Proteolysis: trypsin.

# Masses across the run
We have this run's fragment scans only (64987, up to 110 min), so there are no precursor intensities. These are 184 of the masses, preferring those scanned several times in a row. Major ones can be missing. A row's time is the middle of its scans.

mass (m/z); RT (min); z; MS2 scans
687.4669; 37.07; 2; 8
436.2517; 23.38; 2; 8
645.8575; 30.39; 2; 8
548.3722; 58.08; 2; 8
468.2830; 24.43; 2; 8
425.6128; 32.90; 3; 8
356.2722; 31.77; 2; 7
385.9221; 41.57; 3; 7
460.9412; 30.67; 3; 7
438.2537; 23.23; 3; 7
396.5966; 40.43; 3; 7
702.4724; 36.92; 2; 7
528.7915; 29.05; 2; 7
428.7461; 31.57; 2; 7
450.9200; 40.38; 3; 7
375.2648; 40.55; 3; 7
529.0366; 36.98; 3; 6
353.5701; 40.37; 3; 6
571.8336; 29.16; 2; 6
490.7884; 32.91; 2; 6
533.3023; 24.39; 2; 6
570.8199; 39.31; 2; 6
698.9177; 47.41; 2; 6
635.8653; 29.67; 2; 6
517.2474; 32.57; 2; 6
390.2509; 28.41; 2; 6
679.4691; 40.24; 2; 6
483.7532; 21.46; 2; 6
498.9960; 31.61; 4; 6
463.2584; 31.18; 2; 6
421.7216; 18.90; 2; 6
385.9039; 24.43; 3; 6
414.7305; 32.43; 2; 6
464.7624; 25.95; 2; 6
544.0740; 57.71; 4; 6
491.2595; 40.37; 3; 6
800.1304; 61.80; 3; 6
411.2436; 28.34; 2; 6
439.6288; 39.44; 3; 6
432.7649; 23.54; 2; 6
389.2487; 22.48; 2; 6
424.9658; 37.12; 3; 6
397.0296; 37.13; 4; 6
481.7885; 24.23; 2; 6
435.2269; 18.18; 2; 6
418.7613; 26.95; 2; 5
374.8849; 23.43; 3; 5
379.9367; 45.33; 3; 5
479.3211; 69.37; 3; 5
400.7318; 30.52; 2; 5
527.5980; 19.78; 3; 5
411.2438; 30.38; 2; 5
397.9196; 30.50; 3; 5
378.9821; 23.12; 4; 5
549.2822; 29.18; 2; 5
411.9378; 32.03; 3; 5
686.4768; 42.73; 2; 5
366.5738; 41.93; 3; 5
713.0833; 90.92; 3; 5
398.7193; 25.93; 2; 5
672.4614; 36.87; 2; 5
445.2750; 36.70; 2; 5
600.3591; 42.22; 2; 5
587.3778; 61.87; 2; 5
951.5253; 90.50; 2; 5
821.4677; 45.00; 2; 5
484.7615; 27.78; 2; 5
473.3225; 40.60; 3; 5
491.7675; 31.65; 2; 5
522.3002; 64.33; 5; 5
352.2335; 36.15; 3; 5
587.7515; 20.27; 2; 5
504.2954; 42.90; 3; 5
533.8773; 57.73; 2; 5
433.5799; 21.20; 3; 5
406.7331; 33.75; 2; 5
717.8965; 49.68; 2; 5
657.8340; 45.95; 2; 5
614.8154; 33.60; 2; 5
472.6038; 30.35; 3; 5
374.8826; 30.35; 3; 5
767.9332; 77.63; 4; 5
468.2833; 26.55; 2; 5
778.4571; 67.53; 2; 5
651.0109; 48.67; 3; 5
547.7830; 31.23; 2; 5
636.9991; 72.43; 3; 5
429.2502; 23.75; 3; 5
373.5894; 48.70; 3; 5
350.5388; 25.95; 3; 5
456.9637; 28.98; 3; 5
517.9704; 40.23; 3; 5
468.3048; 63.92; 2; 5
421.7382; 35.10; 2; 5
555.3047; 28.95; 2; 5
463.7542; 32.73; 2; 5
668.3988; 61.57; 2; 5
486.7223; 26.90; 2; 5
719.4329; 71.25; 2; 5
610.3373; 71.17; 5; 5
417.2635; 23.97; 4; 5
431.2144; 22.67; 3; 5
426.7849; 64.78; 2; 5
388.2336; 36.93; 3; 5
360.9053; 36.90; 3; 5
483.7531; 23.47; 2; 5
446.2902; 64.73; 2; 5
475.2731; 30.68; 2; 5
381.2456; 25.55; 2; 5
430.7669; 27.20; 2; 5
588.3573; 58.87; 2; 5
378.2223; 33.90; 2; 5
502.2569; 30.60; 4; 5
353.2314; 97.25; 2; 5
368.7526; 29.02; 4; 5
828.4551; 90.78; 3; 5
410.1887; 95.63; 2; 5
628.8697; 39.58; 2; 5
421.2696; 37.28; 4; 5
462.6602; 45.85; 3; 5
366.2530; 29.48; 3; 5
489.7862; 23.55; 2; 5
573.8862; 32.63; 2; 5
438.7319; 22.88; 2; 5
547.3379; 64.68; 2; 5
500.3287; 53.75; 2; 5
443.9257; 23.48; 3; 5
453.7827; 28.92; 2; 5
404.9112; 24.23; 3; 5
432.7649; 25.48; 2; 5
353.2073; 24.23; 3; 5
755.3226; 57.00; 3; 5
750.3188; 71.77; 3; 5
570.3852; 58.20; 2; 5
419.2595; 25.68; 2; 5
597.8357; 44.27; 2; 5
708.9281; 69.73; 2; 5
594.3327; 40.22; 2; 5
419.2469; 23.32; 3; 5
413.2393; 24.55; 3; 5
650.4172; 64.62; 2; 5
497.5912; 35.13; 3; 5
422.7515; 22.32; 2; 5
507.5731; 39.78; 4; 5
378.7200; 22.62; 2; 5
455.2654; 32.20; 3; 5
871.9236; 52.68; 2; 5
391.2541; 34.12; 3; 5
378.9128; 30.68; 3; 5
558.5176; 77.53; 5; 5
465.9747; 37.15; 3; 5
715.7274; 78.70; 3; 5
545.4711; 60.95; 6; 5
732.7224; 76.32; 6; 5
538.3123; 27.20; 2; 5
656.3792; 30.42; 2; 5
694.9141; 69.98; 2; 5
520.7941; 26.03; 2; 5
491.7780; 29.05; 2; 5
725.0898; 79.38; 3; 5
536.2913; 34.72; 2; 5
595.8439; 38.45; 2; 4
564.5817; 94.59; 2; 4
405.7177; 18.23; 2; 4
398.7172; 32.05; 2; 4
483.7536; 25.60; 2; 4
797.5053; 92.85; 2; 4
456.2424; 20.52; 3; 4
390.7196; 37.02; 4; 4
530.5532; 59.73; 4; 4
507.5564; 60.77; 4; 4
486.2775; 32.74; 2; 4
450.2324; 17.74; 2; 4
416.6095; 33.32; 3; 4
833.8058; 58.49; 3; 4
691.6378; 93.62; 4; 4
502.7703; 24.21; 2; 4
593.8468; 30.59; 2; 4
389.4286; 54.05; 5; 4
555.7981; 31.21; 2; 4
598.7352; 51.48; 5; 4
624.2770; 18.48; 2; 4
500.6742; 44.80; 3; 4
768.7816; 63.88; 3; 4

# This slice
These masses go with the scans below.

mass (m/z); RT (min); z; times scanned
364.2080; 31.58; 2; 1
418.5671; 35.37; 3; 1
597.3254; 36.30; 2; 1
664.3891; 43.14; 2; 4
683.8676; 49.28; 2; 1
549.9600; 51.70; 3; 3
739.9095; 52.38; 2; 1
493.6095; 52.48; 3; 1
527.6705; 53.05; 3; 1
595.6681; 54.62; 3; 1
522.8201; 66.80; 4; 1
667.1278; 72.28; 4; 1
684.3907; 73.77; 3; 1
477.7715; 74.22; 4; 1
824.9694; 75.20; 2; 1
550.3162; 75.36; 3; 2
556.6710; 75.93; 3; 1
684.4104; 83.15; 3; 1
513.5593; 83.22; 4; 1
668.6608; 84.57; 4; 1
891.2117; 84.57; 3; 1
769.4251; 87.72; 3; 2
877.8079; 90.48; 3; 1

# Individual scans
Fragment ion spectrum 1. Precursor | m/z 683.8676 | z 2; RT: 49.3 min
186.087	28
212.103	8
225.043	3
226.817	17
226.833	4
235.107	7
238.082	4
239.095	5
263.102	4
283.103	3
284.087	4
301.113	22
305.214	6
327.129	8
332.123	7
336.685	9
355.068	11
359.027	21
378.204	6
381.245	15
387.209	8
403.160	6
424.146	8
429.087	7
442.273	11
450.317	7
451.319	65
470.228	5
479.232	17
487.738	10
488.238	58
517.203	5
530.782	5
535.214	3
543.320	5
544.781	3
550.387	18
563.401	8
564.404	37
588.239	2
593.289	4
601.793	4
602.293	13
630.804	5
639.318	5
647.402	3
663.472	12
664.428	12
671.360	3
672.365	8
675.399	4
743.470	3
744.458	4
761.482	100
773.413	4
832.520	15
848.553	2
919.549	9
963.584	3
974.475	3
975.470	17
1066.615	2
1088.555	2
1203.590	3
Marked peaks:
ion	m/z
y1	451.319
y2	550.387
y3	664.428
y4	761.482
y5	832.520
y6	919.549
y7	1066.615
b2	186.087
b3	301.113
b5	535.214
y3-NH3	647.402
y4-H2O	743.470
y4-NH3	744.458
b3-H2O	283.103
b3-NH3	284.087
b5-H2O	517.203
b6-H2O	588.239
internal PN	212.103
internal FS	235.107
internal DF	263.102
whole tag	305.214
Peptide: NADFSAPNVK(tmtpro)
Match probability: 99%

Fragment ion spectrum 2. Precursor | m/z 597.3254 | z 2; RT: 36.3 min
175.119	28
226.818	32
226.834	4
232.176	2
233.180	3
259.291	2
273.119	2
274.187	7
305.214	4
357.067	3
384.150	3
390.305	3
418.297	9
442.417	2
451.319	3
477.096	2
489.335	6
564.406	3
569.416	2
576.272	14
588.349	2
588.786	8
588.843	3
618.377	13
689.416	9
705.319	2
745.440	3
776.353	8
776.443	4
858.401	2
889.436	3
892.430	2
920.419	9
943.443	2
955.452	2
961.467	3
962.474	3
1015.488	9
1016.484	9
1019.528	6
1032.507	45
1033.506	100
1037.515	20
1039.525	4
Marked peaks:
ion	m/z
y1	175.119
y5	576.272
y6	705.319
y7	776.353
b1	418.297
b2	489.335
b3	618.377
b4	689.416
b5	776.443
b7	1019.528
y2-NH3	273.119
a1	390.305
whole tag	305.214
Peptide: (tmtpro)-LAEASQDR
Match probability: 99%

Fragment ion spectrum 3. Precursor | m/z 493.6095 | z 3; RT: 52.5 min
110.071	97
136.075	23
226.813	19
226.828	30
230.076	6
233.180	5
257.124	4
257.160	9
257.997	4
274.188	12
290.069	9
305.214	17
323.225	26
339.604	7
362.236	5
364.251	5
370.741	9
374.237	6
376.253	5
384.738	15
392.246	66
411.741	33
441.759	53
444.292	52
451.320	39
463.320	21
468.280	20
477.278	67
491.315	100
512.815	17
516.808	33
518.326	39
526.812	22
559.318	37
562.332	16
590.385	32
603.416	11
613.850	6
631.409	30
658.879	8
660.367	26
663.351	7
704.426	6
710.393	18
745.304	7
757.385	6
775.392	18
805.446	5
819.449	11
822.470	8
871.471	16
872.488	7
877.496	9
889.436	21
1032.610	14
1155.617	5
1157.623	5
Marked peaks:
ion	m/z
y2	274.188
y4	444.292
y5	559.318
y6	660.367
y7	775.392
y8	889.436
b1	392.246
b2	491.315
b3	590.385
b4	704.426
b5	819.449
y2-NH3	257.160
y7-H2O	757.385
a1	364.251
a2	463.320
whole tag	305.214
Peptide: (tmtpro)-SVVNDTDGIVR
Match probability: 99%

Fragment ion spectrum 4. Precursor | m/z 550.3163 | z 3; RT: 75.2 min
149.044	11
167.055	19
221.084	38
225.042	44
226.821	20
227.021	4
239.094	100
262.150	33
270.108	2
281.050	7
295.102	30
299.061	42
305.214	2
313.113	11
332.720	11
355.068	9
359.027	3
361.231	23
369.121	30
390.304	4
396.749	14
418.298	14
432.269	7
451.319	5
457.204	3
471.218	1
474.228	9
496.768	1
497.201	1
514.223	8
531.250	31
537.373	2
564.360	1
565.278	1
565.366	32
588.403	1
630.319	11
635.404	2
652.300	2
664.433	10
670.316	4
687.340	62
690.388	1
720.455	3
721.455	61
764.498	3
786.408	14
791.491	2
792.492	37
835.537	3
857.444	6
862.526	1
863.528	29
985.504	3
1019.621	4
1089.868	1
Marked peaks:
ion	m/z
y2	262.150
y4	474.228
y5	531.250
y6	630.319
y7	687.340
y8	786.408
y9	857.444
y11	985.504
b1	418.298
b2	565.366
b3	664.433
b4	721.455
b5	792.492
b6	863.528
b8	1019.621
y4-NH3	457.204
y5-NH3	514.223
y7-NH3	670.316
a1	390.304
a2	537.373
a5	764.498
a6	835.537
internal GPD	270.108
whole tag	305.214
Peptide: (tmtpro)-LFVGAAVGVGPDSR
Match probability: 99%

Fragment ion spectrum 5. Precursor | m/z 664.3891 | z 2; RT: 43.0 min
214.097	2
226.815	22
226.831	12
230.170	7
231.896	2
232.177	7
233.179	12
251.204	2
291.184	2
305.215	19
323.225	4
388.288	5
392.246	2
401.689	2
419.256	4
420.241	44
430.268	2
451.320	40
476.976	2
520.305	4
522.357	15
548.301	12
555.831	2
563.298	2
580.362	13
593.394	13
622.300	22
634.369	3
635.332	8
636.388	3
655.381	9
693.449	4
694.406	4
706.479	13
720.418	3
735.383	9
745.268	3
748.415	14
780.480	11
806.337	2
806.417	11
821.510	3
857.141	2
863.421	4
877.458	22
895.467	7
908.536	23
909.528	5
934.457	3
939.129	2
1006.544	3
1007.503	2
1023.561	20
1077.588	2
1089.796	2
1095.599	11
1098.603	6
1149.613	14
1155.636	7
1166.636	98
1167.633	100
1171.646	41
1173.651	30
Marked peaks:
ion	m/z
y1	451.320
y2	522.357
y3	593.394
y4	706.479
y5	821.510
y6	908.536
b1	420.241
b3	622.300
b4	735.383
b5	806.417
b6	877.458
a1	392.246
prec-H2O 2+	655.381
whole tag	305.215
Peptide: (tmtpro)-N(deam)SDIAAK(tmtpro)
Match probability: 99%

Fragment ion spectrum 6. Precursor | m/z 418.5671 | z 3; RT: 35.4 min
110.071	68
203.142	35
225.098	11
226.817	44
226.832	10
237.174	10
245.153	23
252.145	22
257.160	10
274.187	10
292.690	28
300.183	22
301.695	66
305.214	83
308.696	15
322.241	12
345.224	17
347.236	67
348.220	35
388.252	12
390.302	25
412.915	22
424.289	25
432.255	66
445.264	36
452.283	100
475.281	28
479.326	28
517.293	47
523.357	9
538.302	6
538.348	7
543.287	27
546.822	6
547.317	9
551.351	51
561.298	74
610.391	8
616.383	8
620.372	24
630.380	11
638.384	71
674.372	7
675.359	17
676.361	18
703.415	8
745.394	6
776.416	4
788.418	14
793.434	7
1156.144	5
Marked peaks: no assignments
Peptide: not identified

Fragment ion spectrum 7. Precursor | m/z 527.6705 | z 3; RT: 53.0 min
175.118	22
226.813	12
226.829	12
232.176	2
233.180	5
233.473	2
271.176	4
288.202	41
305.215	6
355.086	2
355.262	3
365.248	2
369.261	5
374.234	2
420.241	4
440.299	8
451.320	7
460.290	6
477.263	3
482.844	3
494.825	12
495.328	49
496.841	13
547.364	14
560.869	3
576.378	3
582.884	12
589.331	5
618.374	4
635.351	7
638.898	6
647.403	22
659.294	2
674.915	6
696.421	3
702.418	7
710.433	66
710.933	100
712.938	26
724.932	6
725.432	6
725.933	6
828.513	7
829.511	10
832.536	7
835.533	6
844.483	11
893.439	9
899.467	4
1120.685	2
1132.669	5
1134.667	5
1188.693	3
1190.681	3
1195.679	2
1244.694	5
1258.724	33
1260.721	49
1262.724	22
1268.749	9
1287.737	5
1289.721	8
Marked peaks:
ion	m/z
y1	175.118
y2	288.202
y5	589.331
y6	702.418
y8	844.483
b1 2+	369.261
b3 2+	440.299
b4 2+	496.841
b5 2+	547.364
b6 2+	582.884
b7 2+	647.403
y2-NH3	271.176
b7-NH3 2+	638.898
whole tag	305.215
Peptide: (tmtpro)-K(tmtpro)AAITAEIR
Match probability: 99%

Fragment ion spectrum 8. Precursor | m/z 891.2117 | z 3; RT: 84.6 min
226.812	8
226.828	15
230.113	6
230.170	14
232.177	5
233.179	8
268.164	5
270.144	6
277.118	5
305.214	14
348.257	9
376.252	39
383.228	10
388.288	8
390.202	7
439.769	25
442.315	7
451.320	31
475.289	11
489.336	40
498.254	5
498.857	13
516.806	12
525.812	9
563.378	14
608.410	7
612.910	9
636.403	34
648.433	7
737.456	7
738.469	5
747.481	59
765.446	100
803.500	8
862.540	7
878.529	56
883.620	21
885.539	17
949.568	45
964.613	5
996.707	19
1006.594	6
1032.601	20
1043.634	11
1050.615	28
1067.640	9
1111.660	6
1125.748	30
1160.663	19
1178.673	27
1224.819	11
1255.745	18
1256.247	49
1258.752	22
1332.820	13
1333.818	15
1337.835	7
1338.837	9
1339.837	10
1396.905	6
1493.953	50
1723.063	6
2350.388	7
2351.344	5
Marked peaks:
ion	m/z
y1	451.320
y2	883.620
y2 2+	442.315
y3	996.707
y3 2+	498.857
y4	1125.748
y4 2+	563.378
y5	1224.819
y5 2+	612.910
y6 2+	648.433
y7	1396.905
y8	1493.953
y8 2+	747.481
y10	1723.063
b1	376.252
b2	489.336
b3	636.403
b4	765.446
b5	878.529
b6	949.568
b7	1050.615
b8	1178.673
y8-H2O 2+	738.469
b7-H2O	1032.601
b8-H2O	1160.663
a1	348.257
a3	608.410
a4	737.456
prec-NH3 3+	885.539
internal TQ	230.113
internal PTA	270.144
internal FE	277.118
internal LFE	390.202
internal PTAVE	498.254
whole tag	305.214
Peptide: (tmtpro)-ALFELATQPTAVELK(tmtpro)K(tmtpro)
Match probability: 99%

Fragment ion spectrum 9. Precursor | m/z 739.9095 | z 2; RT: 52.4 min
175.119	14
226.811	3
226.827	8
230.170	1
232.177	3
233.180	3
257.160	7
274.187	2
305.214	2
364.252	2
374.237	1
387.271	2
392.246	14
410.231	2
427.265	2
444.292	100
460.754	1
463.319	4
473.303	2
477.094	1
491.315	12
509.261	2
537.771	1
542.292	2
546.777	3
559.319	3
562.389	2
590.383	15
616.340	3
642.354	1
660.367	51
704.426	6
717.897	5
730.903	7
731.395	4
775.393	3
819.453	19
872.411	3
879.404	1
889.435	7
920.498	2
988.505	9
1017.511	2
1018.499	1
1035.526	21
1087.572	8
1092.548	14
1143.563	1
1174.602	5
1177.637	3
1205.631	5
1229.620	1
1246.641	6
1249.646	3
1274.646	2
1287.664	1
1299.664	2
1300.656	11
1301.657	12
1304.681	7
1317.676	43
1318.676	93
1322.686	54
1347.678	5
The same neutral mass as scan 3, in a different charge state and at about the same time. Recurring here: scan 3's b4, b5, y2, y4, y5, y6, y7 and y8.
Marked peaks:
ion	m/z
y1	175.119
y2	274.187
y3	387.271
y4	444.292
y5	559.319
y6	660.367
y7	775.393
y8	889.435
y9	988.505
y10	1087.572
b1	392.246
b2	491.315
b3	590.383
b4	704.426
b5	819.453
b6	920.498
b7	1035.526
b8	1092.548
b9	1205.631
y2-NH3	257.160
y4-NH3	427.265
y5-NH3	542.292
y6-H2O	642.354
y8-NH3	872.411
b2-H2O	473.303
b7-H2O	1017.511
b7-NH3	1018.499
b10-NH3	1287.664
a1	364.252
a2	463.319
a3	562.389
a9	1177.637
prec-H2O 2+	730.903
prec-NH3 2+	731.395
whole tag	305.214
Peptide: (tmtpro)-SVVNDTDGIVR
Match probability: 99%

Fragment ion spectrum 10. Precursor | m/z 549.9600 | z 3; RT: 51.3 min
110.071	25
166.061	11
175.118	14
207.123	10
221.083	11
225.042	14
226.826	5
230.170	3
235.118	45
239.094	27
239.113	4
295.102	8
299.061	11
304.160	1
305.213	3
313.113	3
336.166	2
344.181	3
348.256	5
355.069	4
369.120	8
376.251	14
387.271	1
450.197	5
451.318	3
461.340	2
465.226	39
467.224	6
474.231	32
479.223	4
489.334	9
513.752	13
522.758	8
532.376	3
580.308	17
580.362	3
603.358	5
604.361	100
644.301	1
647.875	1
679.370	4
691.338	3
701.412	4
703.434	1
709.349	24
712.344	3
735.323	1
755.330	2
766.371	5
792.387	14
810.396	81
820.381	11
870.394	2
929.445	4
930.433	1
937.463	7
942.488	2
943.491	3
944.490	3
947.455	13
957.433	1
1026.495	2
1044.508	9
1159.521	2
Marked peaks:
ion	m/z
y1	175.118
y2	304.160
y3	467.224
y4	580.308
y5	709.349
y6	810.396
y7	947.455
y7 2+	474.231
y8	1044.508
y8 2+	522.758
b1	376.251
b2	489.334
b3	604.361
b4	701.412
y3-NH3	450.197
y5-H2O	691.338
y6-H2O	792.387
y7-H2O	929.445
y7-NH3	930.433
y7-H2O 2+	465.226
y8-H2O	1026.495
y8-H2O 2+	513.752
a1	348.256
a2	461.340
internal PH-CO	207.123
internal PH	235.118
internal HT	239.113
internal PHT	336.166
internal TEL	344.181
imm(H)	110.071
whole tag	305.213
Peptide: (tmtpro)-ALDPHTELYER
Match probability: 99%

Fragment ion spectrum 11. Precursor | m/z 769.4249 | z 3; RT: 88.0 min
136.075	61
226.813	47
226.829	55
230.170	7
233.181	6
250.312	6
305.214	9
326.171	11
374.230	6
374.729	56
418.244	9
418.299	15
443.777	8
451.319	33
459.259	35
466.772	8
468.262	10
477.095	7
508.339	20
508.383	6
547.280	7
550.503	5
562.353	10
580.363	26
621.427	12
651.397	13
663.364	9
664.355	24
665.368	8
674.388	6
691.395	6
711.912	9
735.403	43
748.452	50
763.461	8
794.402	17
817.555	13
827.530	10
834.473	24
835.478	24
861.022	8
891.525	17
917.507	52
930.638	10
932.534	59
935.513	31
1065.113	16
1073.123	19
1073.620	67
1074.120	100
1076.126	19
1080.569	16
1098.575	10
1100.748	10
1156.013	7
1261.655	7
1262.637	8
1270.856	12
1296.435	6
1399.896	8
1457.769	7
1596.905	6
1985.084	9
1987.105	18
Marked peaks:
ion	m/z
y1	451.319
y2	580.363
y3	651.397
y4	748.452
y4 2+	374.729
y5	835.478
y5 2+	418.244
y6	932.534
y6 2+	466.772
b1	418.299
b3	664.355
b4	735.403
b5	834.473
b6	935.513
b7	1098.575
b8	1261.655
y2-H2O	562.353
b6-H2O	917.507
b7-H2O	1080.569
imm(Y)	136.075
whole tag	305.214
Peptide: (tmtpro)-LMDAVTYYLPSPAEK(tmtpro)
Match probability: 99%

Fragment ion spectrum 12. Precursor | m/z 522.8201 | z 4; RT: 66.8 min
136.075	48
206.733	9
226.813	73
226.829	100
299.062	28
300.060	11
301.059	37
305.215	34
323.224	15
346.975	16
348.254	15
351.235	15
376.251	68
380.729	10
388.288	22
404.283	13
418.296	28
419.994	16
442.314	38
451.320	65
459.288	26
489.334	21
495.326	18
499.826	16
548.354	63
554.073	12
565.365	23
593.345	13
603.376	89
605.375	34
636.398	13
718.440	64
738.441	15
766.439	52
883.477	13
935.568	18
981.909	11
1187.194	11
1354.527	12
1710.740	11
Marked peaks:
ion	m/z
y1	451.320
y2 2+	442.314
y3 2+	499.826
y4 2+	548.354
y5 2+	605.375
b1	418.296
b2	489.334
b3	603.376
b4	766.439
a4	738.441
imm(Y)	136.075
whole tag	305.215
Peptide: (tmtpro)-LANYLNPDK(tmtpro)K(tmtpro)
Match probability: 99%

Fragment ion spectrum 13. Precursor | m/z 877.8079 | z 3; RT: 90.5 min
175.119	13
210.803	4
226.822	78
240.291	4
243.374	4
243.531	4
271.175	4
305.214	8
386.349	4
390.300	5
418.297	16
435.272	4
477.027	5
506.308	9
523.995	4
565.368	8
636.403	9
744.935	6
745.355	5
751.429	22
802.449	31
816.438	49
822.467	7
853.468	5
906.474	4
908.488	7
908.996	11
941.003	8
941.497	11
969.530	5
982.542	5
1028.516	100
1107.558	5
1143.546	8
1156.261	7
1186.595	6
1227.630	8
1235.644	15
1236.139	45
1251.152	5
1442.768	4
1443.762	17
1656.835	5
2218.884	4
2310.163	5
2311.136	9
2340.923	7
Marked peaks:
ion	m/z
y1	175.119
y3	435.272
y4	506.308
y6	816.438
y8	1028.516
y9	1143.546
y13 2+	941.003
y16 2+	1107.558
b1	418.297
b2	565.368
b3	636.403
b4	751.429
b5	822.467
b6	969.530
b8 2+	744.935
b9 2+	802.449
b11 2+	908.488
y2-NH3	271.175
a1	390.300
whole tag	305.214
b11 2+ M+1	908.996
y13 2+ M+1	941.497
Peptide: (tmtpro)-LFADAFSK(tmtpro)DPDFYAFIR
Match probability: 99%

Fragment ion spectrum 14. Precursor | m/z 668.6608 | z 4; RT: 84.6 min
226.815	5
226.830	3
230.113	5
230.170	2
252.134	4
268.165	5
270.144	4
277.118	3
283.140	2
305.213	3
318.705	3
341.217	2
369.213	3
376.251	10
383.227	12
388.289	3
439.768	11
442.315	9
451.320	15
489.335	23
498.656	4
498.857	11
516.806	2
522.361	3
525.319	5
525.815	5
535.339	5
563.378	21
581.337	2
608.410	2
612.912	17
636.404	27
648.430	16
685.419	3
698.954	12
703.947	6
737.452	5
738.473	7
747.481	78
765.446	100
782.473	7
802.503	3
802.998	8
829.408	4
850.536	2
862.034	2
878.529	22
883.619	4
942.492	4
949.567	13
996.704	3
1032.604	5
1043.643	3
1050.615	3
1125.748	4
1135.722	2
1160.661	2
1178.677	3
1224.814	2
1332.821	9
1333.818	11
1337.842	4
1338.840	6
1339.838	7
Same neutral mass as scan 8, at another charge and at about the same time. Recurring here: scan 8's y3, y3 2+, y4, y4 2+, y5, y5 2+, y6 2+ and y8 2+.
Marked peaks:
ion	m/z
y1	451.320
y2	883.619
y2 2+	442.315
y3	996.704
y3 2+	498.857
y4	1125.748
y4 2+	563.378
y5	1224.814
y5 2+	612.912
y6 2+	648.430
y7 2+	698.954
y8 2+	747.481
y8 3+	498.656
y10 2+	862.034
b1	376.251
b2	489.335
b3	636.404
b4	765.446
b5	878.529
b6	949.567
b7	1050.615
b8	1178.677
y8-H2O 2+	738.473
y9-H2O 2+	802.503
y9-NH3 2+	802.998
b7-H2O	1032.604
b8-H2O	1160.661
a3	608.410
a4	737.452
a5	850.536
internal TQ	230.113
internal PTA-H2O	252.134
internal PTA	270.144
internal FE	277.118
internal PTAV	369.213
whole tag	305.213
Peptide: (tmtpro)-ALFELATQPTAVELK(tmtpro)K(tmtpro)
Match probability: 99%

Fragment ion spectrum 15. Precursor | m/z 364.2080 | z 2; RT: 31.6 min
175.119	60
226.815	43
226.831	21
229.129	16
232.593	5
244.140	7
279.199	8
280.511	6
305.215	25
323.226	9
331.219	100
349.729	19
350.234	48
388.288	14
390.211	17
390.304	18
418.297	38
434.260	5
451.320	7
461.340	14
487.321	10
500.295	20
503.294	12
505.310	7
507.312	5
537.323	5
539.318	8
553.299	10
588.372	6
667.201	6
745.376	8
Marked peaks: no assignments
Peptide: no reliable match

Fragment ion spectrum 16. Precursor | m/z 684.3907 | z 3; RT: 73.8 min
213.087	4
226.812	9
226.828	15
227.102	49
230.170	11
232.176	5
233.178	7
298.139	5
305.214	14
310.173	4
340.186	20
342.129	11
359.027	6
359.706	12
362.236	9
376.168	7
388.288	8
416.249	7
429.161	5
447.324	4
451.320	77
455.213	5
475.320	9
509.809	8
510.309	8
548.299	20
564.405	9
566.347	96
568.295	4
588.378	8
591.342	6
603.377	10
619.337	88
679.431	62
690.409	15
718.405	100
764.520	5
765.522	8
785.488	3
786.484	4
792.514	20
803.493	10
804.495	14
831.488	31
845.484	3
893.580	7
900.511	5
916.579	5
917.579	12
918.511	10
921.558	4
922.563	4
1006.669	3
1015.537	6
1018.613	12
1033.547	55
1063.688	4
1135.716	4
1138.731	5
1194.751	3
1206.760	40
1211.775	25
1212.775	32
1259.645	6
Marked peaks:
ion	m/z
y1	451.320
y2	566.347
y3	679.431
y4	792.514
y5	921.558
y6	1018.613
y6 2+	509.809
b1	362.236
b3	548.299
b4	619.337
b5	718.405
b6	831.488
b8	1033.547
b10	1259.645
b7-H2O	900.511
b8-H2O	1015.537
a4	591.342
internal DP	213.087
internal PE	227.102
internal PEL	340.186
internal DPE	342.129
internal SDPE	429.161
internal DPEL	455.213
internal PELLD	568.295
whole tag	305.214
y6 2+ M+1	510.309
y5 M+1	922.563
Peptide: (tmtpro)-GGEAVLSDPELLDK(tmtpro)
Match probability: 99%
Another precursor seems to contribute: (tmtpro)-GIQSLLK(tmtpro), charge 2, m/z 683.95; its peaks: b2 475.320, y2 564.405, b3 603.377, b4 690.409, y4 764.520, b5 803.493, b6 916.579

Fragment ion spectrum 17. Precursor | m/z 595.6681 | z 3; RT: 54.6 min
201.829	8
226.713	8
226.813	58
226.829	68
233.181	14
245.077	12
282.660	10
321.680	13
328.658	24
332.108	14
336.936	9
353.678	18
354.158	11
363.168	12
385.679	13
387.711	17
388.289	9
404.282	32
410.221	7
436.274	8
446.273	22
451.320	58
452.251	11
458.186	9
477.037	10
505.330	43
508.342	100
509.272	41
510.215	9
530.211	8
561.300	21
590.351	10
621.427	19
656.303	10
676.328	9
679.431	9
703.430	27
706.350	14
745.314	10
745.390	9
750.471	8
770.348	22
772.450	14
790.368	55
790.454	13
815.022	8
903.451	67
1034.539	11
Marked peaks:
ion	m/z
y1	451.320
y2	508.342
y3	621.427
y4	750.471
b1	404.282
b2	505.330
b4	703.430
b7	1034.539
b5-H2O	772.450
internal SED	332.108
internal PTSED	530.211
Peptide: (tmtpro)-VTPTSEDELGK(tmtpro) via the M+1 peak
Match probability: 99%

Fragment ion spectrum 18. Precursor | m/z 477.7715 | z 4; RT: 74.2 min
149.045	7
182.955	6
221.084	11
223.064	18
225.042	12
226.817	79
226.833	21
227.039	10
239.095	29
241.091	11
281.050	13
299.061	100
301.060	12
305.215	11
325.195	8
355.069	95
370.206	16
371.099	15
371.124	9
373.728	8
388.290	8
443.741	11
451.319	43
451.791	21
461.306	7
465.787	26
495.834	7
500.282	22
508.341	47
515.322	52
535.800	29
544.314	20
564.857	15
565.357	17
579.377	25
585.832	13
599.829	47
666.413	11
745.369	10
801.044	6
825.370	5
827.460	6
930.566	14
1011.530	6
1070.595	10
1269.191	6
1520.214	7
Marked peaks:
ion	m/z
y1	451.319
y2	508.341
y3	579.377
b3 2+	370.206
b4 2+	443.741
b5 2+	500.282
b6	1070.595
b6 2+	535.800
b7 2+	599.829
whole tag	305.215
Peptide: (tmtpro)-RYDFLAQMAGK(tmtpro)
Match probability: 99%

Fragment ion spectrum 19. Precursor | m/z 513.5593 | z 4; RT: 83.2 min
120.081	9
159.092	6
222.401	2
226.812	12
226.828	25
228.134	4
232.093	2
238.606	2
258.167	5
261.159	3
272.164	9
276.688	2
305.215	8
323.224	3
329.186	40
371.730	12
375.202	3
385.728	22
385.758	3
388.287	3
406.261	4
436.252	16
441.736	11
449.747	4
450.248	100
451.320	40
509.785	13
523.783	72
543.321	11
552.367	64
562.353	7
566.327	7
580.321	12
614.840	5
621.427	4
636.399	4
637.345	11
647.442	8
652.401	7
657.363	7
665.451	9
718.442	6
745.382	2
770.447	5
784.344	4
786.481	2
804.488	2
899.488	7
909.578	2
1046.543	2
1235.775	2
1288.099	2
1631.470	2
Marked peaks:
ion	m/z
y1	451.320
y2	552.367
y2 2+	276.688
y3	665.451
b1	406.261
b2	543.321
b2 2+	272.164
b3	657.363
b3 2+	329.186
b4	770.447
b4 2+	385.728
b5	899.488
b5 2+	450.248
b6 2+	523.783
b7 2+	580.321
b8 2+	637.345
y3-H2O	647.442
b5-NH3 2+	441.736
internal NL	228.134
internal FI	261.159
internal FIN	375.202
imm(F)	120.081
whole tag	305.215
Peptide: (tmtpro)-THNLEFINILTK(tmtpro)
Match probability: 99%

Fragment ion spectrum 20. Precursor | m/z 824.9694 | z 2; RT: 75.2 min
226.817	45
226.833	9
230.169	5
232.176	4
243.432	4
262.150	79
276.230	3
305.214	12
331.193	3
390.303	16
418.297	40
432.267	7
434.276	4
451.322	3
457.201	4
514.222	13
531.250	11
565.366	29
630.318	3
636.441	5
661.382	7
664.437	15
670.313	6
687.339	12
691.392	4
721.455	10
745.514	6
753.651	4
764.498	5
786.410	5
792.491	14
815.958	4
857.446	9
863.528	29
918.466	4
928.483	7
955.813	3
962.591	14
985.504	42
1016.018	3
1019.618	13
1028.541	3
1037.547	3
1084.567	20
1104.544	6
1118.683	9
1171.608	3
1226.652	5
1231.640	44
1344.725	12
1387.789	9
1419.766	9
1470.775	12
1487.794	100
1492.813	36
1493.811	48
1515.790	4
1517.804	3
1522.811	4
Same neutral mass as scan 4, in a different charge state and at about the same time. Shared peaks include that scan's b8, y2, y5, y6, y7, y8, y9 and y11.
Marked peaks:
ion	m/z
y2	262.150
y5	531.250
y6	630.318
y7	687.339
y8	786.410
y9	857.446
y10	928.483
y11	985.504
y12	1084.567
y13	1231.640
b1	418.297
b2	565.366
b3	664.437
b4	721.455
b5	792.491
b6	863.528
b7	962.591
b8	1019.618
b9	1118.683
b12	1387.789
y4-NH3	457.201
y5-NH3	514.222
y7-NH3	670.313
a1	390.303
a3	636.441
a5	764.498
prec-H2O 2+	815.958
whole tag	305.214
Peptide: (tmtpro)-LFVGAAVGVGPDSR
Match probability: 99%

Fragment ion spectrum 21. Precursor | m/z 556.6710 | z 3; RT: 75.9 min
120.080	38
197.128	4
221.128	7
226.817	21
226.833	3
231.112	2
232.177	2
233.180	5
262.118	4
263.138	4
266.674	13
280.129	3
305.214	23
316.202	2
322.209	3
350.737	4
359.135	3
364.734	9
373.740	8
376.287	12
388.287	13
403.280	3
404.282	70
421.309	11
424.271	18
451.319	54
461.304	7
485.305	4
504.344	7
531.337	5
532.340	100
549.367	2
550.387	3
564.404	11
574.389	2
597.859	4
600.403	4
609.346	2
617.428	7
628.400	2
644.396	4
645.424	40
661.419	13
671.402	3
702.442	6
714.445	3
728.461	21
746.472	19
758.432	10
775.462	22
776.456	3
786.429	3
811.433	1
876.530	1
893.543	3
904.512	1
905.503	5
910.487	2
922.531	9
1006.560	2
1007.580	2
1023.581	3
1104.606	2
Marked peaks:
ion	m/z
y1	451.319
y2	564.404
y3	661.419
y4	775.462
y5	922.531
y6	1023.581
b1	404.282
b2	532.340
b3	645.424
b4	746.472
b5	893.543
b6	1007.580
b7	1104.606
y3-NH3	644.396
y4-NH3	758.432
y5-NH3	905.503
y6-NH3	1006.560
b3-NH3	628.400
b4-H2O	728.461
a1	376.287
a2	504.344
a3	617.428
internal FN	262.118
internal FNN(-nh3)	359.135
imm(F)	120.080
whole tag	305.214
Peptide: (tmtpro)-VQLTFNN(-nh3)LK(tmtpro)
Match probability: 75%
Other contenders: (tmtpro)-VQITFNN(-nh3)LK(tmtpro) (prob. 10%)
The sequence fits with Ile and with Leu.

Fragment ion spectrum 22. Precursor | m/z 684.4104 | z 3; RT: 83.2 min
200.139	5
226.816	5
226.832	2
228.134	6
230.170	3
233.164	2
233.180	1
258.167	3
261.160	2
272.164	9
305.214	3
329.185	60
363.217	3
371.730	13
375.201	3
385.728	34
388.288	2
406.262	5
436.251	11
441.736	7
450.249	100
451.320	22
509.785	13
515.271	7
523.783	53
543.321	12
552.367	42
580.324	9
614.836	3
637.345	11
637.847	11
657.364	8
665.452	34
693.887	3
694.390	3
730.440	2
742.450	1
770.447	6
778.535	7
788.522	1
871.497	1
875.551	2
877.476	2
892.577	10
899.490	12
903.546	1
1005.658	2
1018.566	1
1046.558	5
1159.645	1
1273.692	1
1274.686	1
The same neutral mass as scan 19, at another charge and at about the same time. The peaks in common include scan 19's b5, b5 2+, b6 2+, b7 2+, b8 2+, y1, y2 and y3.
Marked peaks:
ion	m/z
y1	451.320
y2	552.367
y3	665.452
y4	778.535
y5	892.577
y6	1005.658
b1	406.262
b2	543.321
b2 2+	272.164
b3	657.364
b3 2+	329.185
b4	770.447
b4 2+	385.728
b5	899.490
b5 2+	450.249
b6	1046.558
b6 2+	523.783
b7	1159.645
b7 2+	580.324
b8	1273.692
b8 2+	637.345
b9 2+	693.887
y5-NH3	875.551
b5-NH3 2+	441.736
b6-NH3 2+	515.271
a4	742.450
a5	871.497
a6	1018.566
internal NL-CO	200.139
internal NL	228.134
internal FI-CO	233.164
internal FI	261.160
internal FIN	375.201
whole tag	305.214
b8 2+ M+1	637.847
b9 2+ M+1	694.390
b8 M+1	1274.686
Peptide: (tmtpro)-THNLEFINILTK(tmtpro)
Match probability: 99%

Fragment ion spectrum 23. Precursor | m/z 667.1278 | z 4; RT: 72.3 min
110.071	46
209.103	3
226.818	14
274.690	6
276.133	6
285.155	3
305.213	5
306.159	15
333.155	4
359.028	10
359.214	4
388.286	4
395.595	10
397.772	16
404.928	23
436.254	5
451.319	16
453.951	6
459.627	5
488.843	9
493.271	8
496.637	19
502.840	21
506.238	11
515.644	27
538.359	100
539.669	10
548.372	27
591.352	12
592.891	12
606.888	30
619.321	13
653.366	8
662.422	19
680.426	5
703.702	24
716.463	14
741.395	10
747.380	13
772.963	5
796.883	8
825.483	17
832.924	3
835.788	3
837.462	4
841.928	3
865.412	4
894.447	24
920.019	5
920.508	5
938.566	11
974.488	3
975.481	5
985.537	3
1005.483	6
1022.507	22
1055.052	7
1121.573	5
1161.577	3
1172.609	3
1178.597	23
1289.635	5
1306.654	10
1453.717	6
Marked peaks:
ion	m/z
y2	306.159
y4	506.238
y5	619.321
y6	747.380
y7	894.447
y8	1022.507
y9	1121.573
y10	1178.597
y11	1306.654
y12	1453.717
b2 2+	397.772
b4 2+	502.840
b5 2+	538.359
b6 2+	606.888
b6 3+	404.928
b7 2+	680.426
b7 3+	453.951
b8 3+	496.637
b9 2+	772.963
b9 3+	515.644
b11 3+	591.352
y8-NH3	1005.483
y10-NH3	1161.577
y11-NH3	1289.635
internal AH	209.103
internal FQ	276.133
internal QGV	285.155
internal FQG	333.155
imm(H)	110.071
whole tag	305.213
Peptide: (tmtpro)-GK(tmtpro)PIAHFQGVQFQLAEMR
Match probability: 99%

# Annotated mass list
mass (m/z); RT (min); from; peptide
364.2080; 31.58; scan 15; unassigned
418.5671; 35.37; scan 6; unassigned
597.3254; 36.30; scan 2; (tmtpro)-LAEASQDR
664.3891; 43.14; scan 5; (tmtpro)-N(deam)SDIAAK(tmtpro)
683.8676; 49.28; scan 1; NADFSAPNVK(tmtpro)
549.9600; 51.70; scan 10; (tmtpro)-ALDPHTELYER
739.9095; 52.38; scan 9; (tmtpro)-SVVNDTDGIVR
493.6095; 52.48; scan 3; (tmtpro)-SVVNDTDGIVR
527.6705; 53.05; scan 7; (tmtpro)-K(tmtpro)AAITAEIR
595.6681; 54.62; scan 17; (tmtpro)-VTPTSEDELGK(tmtpro) via the M+1 peak
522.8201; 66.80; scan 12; (tmtpro)-LANYLNPDK(tmtpro)K(tmtpro)
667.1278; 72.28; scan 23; (tmtpro)-GK(tmtpro)PIAHFQGVQFQLAEMR
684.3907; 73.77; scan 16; (tmtpro)-GGEAVLSDPELLDK(tmtpro)
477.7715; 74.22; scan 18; (tmtpro)-RYDFLAQMAGK(tmtpro)
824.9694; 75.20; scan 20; (tmtpro)-LFVGAAVGVGPDSR
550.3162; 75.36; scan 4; (tmtpro)-LFVGAAVGVGPDSR
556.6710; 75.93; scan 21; (tmtpro)-VQLTFNN(-nh3)LK(tmtpro) (I or L uncertain)
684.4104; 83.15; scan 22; (tmtpro)-THNLEFINILTK(tmtpro)
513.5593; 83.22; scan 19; (tmtpro)-THNLEFINILTK(tmtpro)
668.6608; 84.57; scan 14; (tmtpro)-ALFELATQPTAVELK(tmtpro)K(tmtpro)
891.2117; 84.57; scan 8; (tmtpro)-ALFELATQPTAVELK(tmtpro)K(tmtpro)
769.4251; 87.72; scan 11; (tmtpro)-LMDAVTYYLPSPAEK(tmtpro)
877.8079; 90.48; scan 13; (tmtpro)-LFADAFSK(tmtpro)DPDFYAFIR